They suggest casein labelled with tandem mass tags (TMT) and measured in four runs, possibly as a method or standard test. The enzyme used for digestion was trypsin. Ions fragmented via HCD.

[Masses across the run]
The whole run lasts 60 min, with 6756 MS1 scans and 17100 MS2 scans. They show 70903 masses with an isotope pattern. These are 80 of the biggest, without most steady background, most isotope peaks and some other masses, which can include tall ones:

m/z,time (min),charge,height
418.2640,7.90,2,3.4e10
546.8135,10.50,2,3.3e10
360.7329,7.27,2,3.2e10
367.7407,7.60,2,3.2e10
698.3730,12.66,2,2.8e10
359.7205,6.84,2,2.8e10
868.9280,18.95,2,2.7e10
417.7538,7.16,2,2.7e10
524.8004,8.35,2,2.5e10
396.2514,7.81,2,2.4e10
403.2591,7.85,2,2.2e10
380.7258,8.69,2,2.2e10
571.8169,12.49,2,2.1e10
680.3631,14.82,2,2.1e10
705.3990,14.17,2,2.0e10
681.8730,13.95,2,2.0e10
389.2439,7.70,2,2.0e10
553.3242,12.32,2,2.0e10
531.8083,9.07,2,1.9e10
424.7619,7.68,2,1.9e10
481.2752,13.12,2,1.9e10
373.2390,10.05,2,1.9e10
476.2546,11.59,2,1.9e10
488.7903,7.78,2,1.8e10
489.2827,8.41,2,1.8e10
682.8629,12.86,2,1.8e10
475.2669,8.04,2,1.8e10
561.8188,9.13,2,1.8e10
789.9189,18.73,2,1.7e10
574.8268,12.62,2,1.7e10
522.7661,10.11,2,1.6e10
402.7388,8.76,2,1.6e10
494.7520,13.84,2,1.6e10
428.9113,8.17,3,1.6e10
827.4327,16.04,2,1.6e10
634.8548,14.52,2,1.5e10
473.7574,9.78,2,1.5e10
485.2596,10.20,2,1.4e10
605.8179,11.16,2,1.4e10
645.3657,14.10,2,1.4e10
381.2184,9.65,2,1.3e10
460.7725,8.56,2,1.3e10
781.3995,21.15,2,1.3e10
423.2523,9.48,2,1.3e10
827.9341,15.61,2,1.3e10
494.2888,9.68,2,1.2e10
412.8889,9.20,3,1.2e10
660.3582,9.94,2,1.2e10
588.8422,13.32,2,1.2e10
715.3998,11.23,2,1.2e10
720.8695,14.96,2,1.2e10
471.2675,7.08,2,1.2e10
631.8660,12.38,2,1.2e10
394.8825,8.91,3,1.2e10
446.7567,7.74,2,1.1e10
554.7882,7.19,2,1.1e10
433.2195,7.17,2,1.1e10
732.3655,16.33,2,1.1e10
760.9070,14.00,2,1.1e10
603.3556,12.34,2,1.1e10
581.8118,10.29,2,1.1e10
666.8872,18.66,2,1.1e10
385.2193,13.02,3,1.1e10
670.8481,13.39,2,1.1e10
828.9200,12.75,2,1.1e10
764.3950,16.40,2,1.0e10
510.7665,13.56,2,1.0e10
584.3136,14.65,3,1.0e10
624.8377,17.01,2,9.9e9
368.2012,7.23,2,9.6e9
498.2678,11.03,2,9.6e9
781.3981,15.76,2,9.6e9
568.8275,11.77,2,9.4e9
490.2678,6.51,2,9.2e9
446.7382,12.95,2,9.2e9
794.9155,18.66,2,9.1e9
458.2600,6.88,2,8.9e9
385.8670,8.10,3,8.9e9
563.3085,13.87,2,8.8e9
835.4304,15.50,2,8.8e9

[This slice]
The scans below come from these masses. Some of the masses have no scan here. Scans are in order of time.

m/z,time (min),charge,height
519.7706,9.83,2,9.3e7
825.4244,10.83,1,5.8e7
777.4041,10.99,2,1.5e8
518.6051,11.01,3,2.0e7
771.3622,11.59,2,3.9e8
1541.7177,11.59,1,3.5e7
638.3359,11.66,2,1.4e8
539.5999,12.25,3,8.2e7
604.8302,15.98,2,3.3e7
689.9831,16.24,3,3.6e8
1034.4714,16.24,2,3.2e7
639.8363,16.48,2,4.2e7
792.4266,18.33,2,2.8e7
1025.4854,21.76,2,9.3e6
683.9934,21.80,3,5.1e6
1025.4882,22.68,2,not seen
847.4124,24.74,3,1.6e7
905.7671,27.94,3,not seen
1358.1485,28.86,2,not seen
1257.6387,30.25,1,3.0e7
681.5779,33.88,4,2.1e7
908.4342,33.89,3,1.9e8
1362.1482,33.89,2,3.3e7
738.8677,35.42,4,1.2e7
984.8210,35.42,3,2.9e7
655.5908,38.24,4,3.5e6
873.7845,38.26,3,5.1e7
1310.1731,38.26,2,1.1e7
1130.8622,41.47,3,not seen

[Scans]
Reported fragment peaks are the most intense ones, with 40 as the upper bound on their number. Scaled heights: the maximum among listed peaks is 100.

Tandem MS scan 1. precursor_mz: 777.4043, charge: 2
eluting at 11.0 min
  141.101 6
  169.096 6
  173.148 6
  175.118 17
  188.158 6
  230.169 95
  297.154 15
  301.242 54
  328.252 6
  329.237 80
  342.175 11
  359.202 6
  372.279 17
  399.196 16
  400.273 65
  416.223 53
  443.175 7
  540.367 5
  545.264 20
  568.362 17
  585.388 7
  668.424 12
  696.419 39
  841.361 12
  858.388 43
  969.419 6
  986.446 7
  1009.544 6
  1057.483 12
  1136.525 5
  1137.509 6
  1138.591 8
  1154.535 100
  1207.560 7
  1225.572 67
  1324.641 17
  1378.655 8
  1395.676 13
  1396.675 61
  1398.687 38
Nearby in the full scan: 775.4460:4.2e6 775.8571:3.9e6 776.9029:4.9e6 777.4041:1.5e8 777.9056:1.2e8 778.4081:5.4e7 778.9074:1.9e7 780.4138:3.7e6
Best candidate: [+229.1629]-VAPAQPSEEGPSR
ID confidence: 0.99
Annotated peaks:
141.10: int. AP-CO
169.10: int. AP
175.12: y1
230.17: intact tag
297.15: int. PAQ
301.24: a1
329.24: b1
342.18: y3-NH3
359.20: y3
372.28: a2
399.20: y4-NH3
400.27: b2
416.22: y4
443.18: int. PSEE
540.37: a4
545.26: y5
568.36: b4
668.42: a5
696.42: b5
841.36: y8-NH3
858.39: y8
969.42: y9-NH3
986.45: y9
1009.54: b8
1057.48: y10
1136.53: y11-H2O
1137.51: y11-NH3
1138.59: b9
1154.54: y11
1207.56: y12-H2O
1225.57: y12

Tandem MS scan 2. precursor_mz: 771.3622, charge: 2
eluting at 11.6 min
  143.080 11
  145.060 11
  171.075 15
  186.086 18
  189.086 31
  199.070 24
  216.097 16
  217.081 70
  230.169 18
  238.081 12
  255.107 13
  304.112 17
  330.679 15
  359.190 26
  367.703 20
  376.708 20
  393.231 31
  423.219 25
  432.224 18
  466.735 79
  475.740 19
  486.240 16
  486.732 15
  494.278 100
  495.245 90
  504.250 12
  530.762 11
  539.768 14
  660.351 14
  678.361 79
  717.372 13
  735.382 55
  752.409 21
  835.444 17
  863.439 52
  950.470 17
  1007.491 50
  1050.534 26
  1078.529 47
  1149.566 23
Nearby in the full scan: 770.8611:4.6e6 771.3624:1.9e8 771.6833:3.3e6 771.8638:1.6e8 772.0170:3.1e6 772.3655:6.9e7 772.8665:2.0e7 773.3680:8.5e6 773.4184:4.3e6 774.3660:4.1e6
Best candidate: [+229.1629]-YTPSGQSGAAASES
ID confidence: 0.99
Annotated peaks:
143.08: int. AA
145.06: int. SG
186.09: int. GQ
216.10: int. QS
217.08: y2-H2O
230.17: intact tag
304.11: y3-H2O
393.23: b1
494.28: b2
660.35: b4-H2O
678.36: b4
717.37: b5-H2O
735.38: b5
835.44: a6
863.44: b6
950.47: b7
1007.49: b8
1050.53: a9
1078.53: b9
1149.57: b10

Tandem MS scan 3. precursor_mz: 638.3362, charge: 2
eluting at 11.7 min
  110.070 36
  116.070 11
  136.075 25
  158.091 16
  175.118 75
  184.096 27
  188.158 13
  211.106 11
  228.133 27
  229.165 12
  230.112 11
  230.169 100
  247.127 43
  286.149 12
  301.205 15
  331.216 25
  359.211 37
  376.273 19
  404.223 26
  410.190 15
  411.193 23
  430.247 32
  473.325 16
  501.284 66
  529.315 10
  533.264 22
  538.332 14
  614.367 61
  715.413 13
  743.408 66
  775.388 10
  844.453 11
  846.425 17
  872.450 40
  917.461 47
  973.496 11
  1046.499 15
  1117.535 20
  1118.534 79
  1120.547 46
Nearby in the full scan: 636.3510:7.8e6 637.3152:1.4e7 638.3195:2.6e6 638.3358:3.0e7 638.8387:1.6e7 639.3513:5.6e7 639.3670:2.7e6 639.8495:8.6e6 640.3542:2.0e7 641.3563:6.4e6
Best candidate: [+229.1629]-EAALEETQR
ID confidence: 0.99
Annotated peaks:
158.09: y1-NH3
175.12: y1
230.11: int. TQ
230.17: intact tag
286.15: y2-NH3
331.22: a1
359.21: b1
404.22: y3
430.25: b2
501.28: b3
533.26: y4
614.37: b4
715.41: a5
743.41: b5
775.39: y6
844.45: a6
846.43: y7
872.45: b6
917.46: y8
973.50: b7

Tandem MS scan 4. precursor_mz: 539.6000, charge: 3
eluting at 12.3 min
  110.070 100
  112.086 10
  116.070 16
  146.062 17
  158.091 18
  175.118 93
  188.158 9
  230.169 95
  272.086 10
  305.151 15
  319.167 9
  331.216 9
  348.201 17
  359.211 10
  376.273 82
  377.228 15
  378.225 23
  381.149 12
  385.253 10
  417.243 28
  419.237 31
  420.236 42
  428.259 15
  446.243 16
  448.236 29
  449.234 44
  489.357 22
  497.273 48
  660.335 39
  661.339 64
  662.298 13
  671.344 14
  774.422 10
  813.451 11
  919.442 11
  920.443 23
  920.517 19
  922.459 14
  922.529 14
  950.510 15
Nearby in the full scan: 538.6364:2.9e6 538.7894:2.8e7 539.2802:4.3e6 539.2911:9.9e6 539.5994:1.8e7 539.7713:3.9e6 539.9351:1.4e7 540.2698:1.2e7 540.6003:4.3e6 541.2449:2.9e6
Best candidate: [+42.0106]-MDQHLHTAQQPLR
ID confidence: 0.90
Annotated peaks:
110.07: imm H
112.09: imm R-NH3
146.06: a1
158.09: y1-NH3
175.12: y1
348.20: y6-NH3++
381.15: int. DQH
385.25: y3
813.45: y7
950.51: y8

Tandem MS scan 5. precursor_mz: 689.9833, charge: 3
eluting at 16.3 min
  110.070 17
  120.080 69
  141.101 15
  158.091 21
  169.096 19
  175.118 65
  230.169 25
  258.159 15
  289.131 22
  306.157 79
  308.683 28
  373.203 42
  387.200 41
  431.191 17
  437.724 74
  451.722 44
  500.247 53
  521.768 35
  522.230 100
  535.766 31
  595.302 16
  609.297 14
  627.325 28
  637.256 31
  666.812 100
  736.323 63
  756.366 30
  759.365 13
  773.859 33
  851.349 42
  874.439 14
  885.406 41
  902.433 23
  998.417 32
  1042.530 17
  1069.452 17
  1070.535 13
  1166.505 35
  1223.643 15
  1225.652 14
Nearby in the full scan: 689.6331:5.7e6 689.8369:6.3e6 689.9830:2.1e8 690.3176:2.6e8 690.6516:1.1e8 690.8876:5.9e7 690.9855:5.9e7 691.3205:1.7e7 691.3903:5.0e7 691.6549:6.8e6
Best candidate: [+229.1629]-EREEEPAFDVDSEMR
ID confidence: 0.99
Annotated peaks:
120.08: imm F
141.10: int. PA-CO
158.09: y1-NH3
169.10: int. PA
175.12: y1
230.17: intact tag
258.16: b2++
289.13: y2-NH3
306.16: y2
387.20: b4++
431.19: int. PAFD
451.72: b5++
500.25: b6++
522.23: y4
535.77: b7++
609.30: b8++
627.33: b3-NH3
637.26: y5
666.81: b9++
736.32: y6
756.37: b4-NH3
773.86: b11++
851.35: y7
874.44: a5
885.41: b5-NH3
902.43: b5
998.42: y8
1069.45: y9
1166.51: y10

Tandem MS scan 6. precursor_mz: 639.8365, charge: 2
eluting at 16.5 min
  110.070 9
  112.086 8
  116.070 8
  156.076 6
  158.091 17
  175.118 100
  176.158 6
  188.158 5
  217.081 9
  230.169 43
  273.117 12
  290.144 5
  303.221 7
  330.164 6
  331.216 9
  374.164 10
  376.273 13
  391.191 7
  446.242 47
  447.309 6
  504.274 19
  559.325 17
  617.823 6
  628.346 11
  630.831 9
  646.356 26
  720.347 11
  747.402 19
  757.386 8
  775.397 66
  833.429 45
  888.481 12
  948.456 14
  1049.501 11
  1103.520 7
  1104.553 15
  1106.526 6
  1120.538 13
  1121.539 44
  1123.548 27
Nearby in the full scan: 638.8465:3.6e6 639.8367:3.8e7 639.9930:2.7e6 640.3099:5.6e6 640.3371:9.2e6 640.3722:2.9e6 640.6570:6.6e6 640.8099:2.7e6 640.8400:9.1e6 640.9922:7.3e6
Best candidate: [+229.1629]-TDLSEITDR
ID confidence: 0.99
Annotated peaks:
112.09: imm R-NH3
158.09: y1-NH3
175.12: y1
217.08: int. SE
230.17: intact tag
273.12: y2-NH3
290.14: y2
303.22: a1
330.16: int. LSE
331.22: b1
374.16: y3-NH3
391.19: y3
446.24: b2
504.27: y4
559.33: b3
628.35: b4-H2O
630.83: p-H2O++
646.36: b4
720.35: y6
747.40: a5
757.39: b5-H2O
775.40: b5
833.43: y7
888.48: b6
948.46: y8
1104.55: b8

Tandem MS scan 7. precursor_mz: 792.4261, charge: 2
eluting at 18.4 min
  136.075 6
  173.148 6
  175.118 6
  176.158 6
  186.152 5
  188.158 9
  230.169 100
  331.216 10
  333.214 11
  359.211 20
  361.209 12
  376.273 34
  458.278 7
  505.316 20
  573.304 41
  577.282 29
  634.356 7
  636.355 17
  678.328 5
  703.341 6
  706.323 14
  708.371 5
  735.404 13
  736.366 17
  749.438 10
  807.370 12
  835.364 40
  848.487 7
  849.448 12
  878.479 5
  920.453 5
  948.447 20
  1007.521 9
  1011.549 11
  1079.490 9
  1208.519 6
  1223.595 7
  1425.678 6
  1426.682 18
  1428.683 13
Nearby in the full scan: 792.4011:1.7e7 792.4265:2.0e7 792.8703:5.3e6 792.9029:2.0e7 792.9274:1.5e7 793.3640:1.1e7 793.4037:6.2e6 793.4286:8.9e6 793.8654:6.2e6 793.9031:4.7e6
Best candidate: [+229.1629]-EVDYLTEEK[+229.1629]
ID confidence: 0.99
Annotated peaks:
136.08: imm Y
230.17: intact tag
331.22: a1
359.21: b1
376.27: y1
458.28: b2
505.32: y2
573.30: b3
634.36: y3
708.37: a4
735.40: y4
736.37: b4
848.49: y5
849.45: b5
1011.55: y6
Further peaks fit a co-eluting peptide: [+229.1629]-MTDEEIMEK[+229.1629] (2+), giving b3 577.28, y3 636.36, b4 706.32, y4 749.44, b5 835.36, y5 878.48, b6 948.45, y6 1007.52, b7 1079.49, y8 1223.60

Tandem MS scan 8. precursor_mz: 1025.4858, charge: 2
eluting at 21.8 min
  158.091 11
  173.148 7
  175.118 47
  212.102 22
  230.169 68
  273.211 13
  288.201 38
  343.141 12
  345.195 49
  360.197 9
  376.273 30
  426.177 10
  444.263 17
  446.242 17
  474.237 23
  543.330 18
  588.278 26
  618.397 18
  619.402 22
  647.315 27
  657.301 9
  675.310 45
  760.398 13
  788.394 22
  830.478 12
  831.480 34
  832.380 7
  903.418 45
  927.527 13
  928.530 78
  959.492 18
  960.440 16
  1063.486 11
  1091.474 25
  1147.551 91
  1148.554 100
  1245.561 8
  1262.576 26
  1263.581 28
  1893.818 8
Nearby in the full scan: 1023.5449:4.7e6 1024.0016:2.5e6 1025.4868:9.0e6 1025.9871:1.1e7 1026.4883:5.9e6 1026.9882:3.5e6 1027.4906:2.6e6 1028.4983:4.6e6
Best candidate: [+229.1629]-DENSIN[+0.9840]GMPNMTVELR
ID confidence: 0.99
Annotated peaks:
158.09: y1-NH3
175.12: y1
212.10: int. PN
230.17: intact tag
288.20: y2
343.14: int. MPN
345.20: b1
446.24: a2
474.24: b2
588.28: b3
647.32: a4
657.30: b4-H2O
675.31: b4
760.40: a5
788.39: b5
903.42: b6
959.49: y8
960.44: b7
1063.49: a8
1091.47: b8
1147.55: y10
1148.55: y10 13C
1245.56: y11-NH3
1262.58: y11
1263.58: y11 13C

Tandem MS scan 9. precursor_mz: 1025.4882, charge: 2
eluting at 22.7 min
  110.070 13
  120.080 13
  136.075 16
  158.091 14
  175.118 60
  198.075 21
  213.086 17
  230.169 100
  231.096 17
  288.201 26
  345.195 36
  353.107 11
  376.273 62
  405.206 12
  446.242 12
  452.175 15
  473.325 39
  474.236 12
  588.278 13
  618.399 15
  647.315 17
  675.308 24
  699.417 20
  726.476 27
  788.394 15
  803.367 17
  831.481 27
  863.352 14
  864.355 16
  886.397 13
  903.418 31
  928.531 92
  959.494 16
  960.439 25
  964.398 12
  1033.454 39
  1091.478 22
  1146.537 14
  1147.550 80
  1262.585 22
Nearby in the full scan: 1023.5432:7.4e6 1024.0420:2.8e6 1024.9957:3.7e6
The same precursor as scan 8. The peaks in common include scan 8's b6, b7, b8, y1, y2, y8, y10 and y11.
Best candidate: [+229.1629]-DENSIN[+0.9840]GMPNMTVELR
ID confidence: 0.99
Annotated peaks:
158.09: y1-NH3
175.12: y1
230.17: intact tag
288.20: y2
345.20: b1
446.24: a2
474.24: b2
588.28: b3
647.32: a4
675.31: b4
788.39: b5
886.40: b6-NH3
903.42: b6
959.49: y8
960.44: b7
1091.48: b8
1147.55: y10
1262.59: y11

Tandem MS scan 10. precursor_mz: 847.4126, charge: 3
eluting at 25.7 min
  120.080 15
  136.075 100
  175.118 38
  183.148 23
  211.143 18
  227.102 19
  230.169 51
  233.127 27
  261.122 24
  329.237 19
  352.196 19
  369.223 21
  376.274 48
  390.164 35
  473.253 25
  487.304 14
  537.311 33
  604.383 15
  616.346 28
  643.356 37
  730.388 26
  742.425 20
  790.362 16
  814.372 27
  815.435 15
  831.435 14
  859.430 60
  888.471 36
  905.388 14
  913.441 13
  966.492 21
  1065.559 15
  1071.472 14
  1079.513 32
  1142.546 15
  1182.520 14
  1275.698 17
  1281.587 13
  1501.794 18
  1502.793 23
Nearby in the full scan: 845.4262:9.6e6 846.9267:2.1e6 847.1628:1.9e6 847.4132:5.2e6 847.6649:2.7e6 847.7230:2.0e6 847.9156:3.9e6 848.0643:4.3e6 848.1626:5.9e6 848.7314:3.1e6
Best candidate: [+229.1629]-AVQDVEDSSVVTYDEALEGER
ID confidence: 0.75
Annotated peaks:
136.08: imm Y
175.12: y1
230.17: intact tag
643.36: b4
742.43: b5
1142.55: b9-H2O
1182.52: y10
1281.59: y11

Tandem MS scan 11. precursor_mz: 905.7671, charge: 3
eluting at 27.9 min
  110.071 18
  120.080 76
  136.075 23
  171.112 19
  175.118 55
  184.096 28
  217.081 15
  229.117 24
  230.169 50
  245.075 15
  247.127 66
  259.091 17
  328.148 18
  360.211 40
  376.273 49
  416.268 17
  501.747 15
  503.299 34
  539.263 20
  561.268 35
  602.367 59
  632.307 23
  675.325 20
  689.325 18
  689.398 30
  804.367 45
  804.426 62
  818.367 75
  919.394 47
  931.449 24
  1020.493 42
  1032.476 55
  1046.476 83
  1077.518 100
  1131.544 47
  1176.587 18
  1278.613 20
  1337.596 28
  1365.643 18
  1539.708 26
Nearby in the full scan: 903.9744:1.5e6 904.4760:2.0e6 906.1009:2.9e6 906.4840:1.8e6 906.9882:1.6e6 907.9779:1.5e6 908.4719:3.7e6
Best candidate: [+229.1629]-SVSVSDTDGVSSSFVLDEEELER
ID confidence: 0.99
Annotated peaks:
120.08: imm F
175.12: y1
217.08: int. DT
229.12: int. LD
230.17: intact tag
245.08: int. DE
259.09: int. EE
416.27: b2
503.30: b3
602.37: b4
675.33: y5
689.40: b5
804.37: y6
804.43: b6
919.39: y7
1020.49: b8
1032.48: y8
1077.52: b9
1131.54: y9
1176.59: b10
1278.61: y10
1365.64: y11
1539.71: y13

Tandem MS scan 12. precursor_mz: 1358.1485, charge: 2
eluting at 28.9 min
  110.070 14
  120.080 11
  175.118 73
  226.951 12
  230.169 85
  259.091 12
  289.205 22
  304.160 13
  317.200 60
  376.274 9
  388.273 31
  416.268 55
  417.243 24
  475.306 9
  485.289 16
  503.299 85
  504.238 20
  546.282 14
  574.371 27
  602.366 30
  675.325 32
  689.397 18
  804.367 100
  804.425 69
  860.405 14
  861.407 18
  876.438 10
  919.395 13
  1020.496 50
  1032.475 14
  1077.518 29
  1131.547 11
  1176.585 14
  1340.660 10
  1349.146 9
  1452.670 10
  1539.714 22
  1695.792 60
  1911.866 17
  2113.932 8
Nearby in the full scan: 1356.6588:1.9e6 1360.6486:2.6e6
The same neutral mass as scan 11, in a different charge state. Recurring here: that scan's b10, y1, y5, y6, y7, y8, y9 and y13.
Best candidate: [+229.1629]-SVSVSDTDGVSSSFVLDEEELER
ID confidence: 0.99
Annotated peaks:
120.08: imm F
175.12: y1
230.17: intact tag
259.09: int. EE
289.21: a1
304.16: y2
317.20: b1
388.27: a2
416.27: b2
417.24: y3
475.31: a3
485.29: b3-H2O
503.30: b3
546.28: y4
574.37: a4
602.37: b4
675.33: y5
689.40: b5
804.37: y6
804.43: b6
919.40: y7
1020.50: b8
1032.48: y8
1077.52: b9
1131.55: y9
1176.59: b10
1349.15: p-H2O++
1452.67: y12
1539.71: y13
1695.79: y15
1911.87: y17
2113.93: y19

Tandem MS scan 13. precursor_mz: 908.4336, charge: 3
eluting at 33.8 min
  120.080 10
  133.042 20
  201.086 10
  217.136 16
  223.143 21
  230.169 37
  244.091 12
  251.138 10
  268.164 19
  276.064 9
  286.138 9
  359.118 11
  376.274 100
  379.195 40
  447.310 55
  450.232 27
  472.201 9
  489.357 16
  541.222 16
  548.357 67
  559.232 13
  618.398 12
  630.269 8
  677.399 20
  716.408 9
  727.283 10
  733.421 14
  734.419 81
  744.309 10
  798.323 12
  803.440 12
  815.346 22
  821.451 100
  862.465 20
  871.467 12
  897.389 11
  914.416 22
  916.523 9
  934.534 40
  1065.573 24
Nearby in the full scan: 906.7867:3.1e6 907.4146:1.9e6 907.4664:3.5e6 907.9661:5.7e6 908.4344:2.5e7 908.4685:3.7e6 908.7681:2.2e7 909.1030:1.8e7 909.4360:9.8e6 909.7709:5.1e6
Best candidate: AEGSDVANAVLDGADC[+57.0215]IMLSGETAK[+229.1629]
ID confidence: 0.99
Annotated peaks:
133.04: imm C(cam)
201.09: b2
230.17: intact tag
244.09: int. DGA
276.06: int. DC[+57.0215]
286.14: int. DVA
359.12: int. DGAD
376.27: y1
447.31: y2
541.22: b6-H2O
548.36: y3
559.23: b6
630.27: b7
677.40: y4
716.41: y5-H2O
727.28: b8-NH3
734.42: y5
744.31: b8
798.32: b9-NH3
803.44: y6-H2O
815.35: b9
821.45: y6
897.39: b10-NH3
914.42: b10
916.52: y7-H2O
934.53: y7
1065.57: y8

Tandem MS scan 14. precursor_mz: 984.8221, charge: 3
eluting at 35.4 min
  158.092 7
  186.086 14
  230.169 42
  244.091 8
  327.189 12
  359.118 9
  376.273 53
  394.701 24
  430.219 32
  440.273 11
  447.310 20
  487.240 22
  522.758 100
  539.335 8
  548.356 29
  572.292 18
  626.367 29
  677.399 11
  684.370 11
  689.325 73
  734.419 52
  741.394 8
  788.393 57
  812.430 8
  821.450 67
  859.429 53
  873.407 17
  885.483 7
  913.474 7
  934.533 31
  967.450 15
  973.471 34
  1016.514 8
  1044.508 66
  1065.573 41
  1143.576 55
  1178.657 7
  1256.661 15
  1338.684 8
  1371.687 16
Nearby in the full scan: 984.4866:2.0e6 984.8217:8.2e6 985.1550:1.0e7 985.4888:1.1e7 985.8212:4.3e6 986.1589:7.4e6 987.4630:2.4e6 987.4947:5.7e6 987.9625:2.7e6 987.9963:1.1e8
Compared with scan 13, this peptide measures about 229.17 Da heavier. Recurring here: that scan's y1, y2, y3, y4, y5, y6, y7 and y8. Shifted by that mass: that scan's b6 to 788.39, b7 to 859.43, b8 to 973.47, b9 to 1044.51, b10 to 1143.58.
Best candidate: [+229.1629]-AEGSDVANAVLDGADC[+57.0215]IMLSGETAK[+229.1629]
ID confidence: 0.99
Annotated peaks:
158.09: int. AN-CO
186.09: int. AN
230.17: intact tag
244.09: int. DGA
359.12: int. DGAD
376.27: y1
447.31: y2
548.36: y3
677.40: y4
689.33: b5
734.42: y5
788.39: b6
821.45: y6
859.43: b7
934.53: y7
973.47: b8
1016.51: a9
1044.51: b9
1065.57: y8
1143.58: b10
1178.66: y9
1256.66: b11
1338.68: y10
1371.69: b12

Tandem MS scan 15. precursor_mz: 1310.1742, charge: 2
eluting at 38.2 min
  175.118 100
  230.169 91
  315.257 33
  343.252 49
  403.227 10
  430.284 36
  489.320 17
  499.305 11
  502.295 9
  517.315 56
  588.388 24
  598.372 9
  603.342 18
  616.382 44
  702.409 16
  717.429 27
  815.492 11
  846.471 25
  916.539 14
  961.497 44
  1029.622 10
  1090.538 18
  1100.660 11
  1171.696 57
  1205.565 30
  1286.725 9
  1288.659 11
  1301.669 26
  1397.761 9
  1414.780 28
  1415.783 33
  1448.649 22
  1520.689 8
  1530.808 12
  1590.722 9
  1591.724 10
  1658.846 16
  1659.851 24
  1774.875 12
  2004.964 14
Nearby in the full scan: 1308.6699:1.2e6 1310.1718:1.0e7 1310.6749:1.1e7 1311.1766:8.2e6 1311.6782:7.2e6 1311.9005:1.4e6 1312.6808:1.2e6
Best candidate: [+229.1629]-LSSVTEDEDQDAALTIVTVLDR
ID confidence: 0.99
Annotated peaks:
175.12: y1
230.17: intact tag
315.26: a1
343.25: b1
403.23: y3
430.28: b2
489.32: a3
499.31: b3-H2O
502.30: y4
517.32: b3
588.39: a4
598.37: b4-H2O
603.34: y5
616.38: b4
702.41: y6
717.43: b5
815.49: y7
846.47: b6
916.54: y8
961.50: b7
1029.62: y9
1090.54: b8
1100.66: y10
1171.70: y11
1205.57: b9
1286.73: y12
1301.67: p-NH3++
1397.76: y13-NH3
1414.78: y13
1415.78: y13 13C
1448.65: b11
1590.72: b13
1591.72: b13 13C
1658.85: y15
1659.85: y15 13C

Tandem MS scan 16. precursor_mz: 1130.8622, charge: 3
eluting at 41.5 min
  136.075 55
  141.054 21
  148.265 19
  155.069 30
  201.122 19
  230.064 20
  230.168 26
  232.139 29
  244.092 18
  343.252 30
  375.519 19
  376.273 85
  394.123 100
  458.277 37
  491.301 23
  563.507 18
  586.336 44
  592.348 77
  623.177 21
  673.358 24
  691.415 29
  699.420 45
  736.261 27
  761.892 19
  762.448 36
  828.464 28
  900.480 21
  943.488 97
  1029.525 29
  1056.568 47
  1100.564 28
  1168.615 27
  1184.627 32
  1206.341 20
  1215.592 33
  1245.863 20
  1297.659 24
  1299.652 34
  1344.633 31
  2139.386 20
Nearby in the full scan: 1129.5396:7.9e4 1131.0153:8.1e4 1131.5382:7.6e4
Best candidate: [+229.1629]-IDQIEDLQDQLEDMMEDANEIQEALGR
ID confidence: 0.98
Annotated peaks:
230.17: intact tag
232.14: y2
244.09: int. DQ
343.25: b1
458.28: b2
586.34: b3
673.36: y6
699.42: b4
828.46: b5
943.49: b6
1029.53: y9
1056.57: b7
1100.56: y10
1184.63: b8
1215.59: y11
1299.65: b9
1344.63: y12

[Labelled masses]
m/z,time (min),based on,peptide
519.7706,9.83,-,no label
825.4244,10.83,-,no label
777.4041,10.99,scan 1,[+229.1629]-VAPAQPSEEGPSR
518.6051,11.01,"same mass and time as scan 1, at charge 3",[+229.1629]-VAPAQPSEEGPSR
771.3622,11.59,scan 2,[+229.1629]-YTPSGQSGAAASES
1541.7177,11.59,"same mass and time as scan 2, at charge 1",[+229.1629]-YTPSGQSGAAASES
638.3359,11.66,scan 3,[+229.1629]-EAALEETQR
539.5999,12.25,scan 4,[+42.0106]-MDQHLHTAQQPLR
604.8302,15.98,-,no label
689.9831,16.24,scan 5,[+229.1629]-EREEEPAFDVDSEMR
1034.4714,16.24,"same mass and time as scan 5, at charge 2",[+229.1629]-EREEEPAFDVDSEMR
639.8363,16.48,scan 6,[+229.1629]-TDLSEITDR
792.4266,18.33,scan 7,[+229.1629]-EVDYLTEEK[+229.1629]
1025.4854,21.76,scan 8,[+229.1629]-DENSIN[+0.9840]GMPNMTVELR
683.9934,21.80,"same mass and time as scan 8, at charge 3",[+229.1629]-DENSIN[+0.9840]GMPNMTVELR
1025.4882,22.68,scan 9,[+229.1629]-DENSIN[+0.9840]GMPNMTVELR
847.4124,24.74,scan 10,[+229.1629]-AVQDVEDSSVVTYDEALEGER (uncertain)
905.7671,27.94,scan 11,[+229.1629]-SVSVSDTDGVSSSFVLDEEELER
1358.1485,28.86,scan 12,[+229.1629]-SVSVSDTDGVSSSFVLDEEELER
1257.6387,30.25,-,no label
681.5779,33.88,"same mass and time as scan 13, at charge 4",AEGSDVANAVLDGADC[+57.0215]IMLSGETAK[+229.1629]
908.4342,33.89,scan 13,AEGSDVANAVLDGADC[+57.0215]IMLSGETAK[+229.1629]
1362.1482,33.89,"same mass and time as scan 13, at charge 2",AEGSDVANAVLDGADC[+57.0215]IMLSGETAK[+229.1629]
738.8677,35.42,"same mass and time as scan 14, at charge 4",[+229.1629]-AEGSDVANAVLDGADC[+57.0215]IMLSGETAK[+229.1629]
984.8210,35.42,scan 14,[+229.1629]-AEGSDVANAVLDGADC[+57.0215]IMLSGETAK[+229.1629]
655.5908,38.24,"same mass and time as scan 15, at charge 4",[+229.1629]-LSSVTEDEDQDAALTIVTVLDR
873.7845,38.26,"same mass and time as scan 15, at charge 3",[+229.1629]-LSSVTEDEDQDAALTIVTVLDR
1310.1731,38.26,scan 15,[+229.1629]-LSSVTEDEDQDAALTIVTVLDR
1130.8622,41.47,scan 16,[+229.1629]-IDQIEDLQDQLEDMMEDANEIQEALGR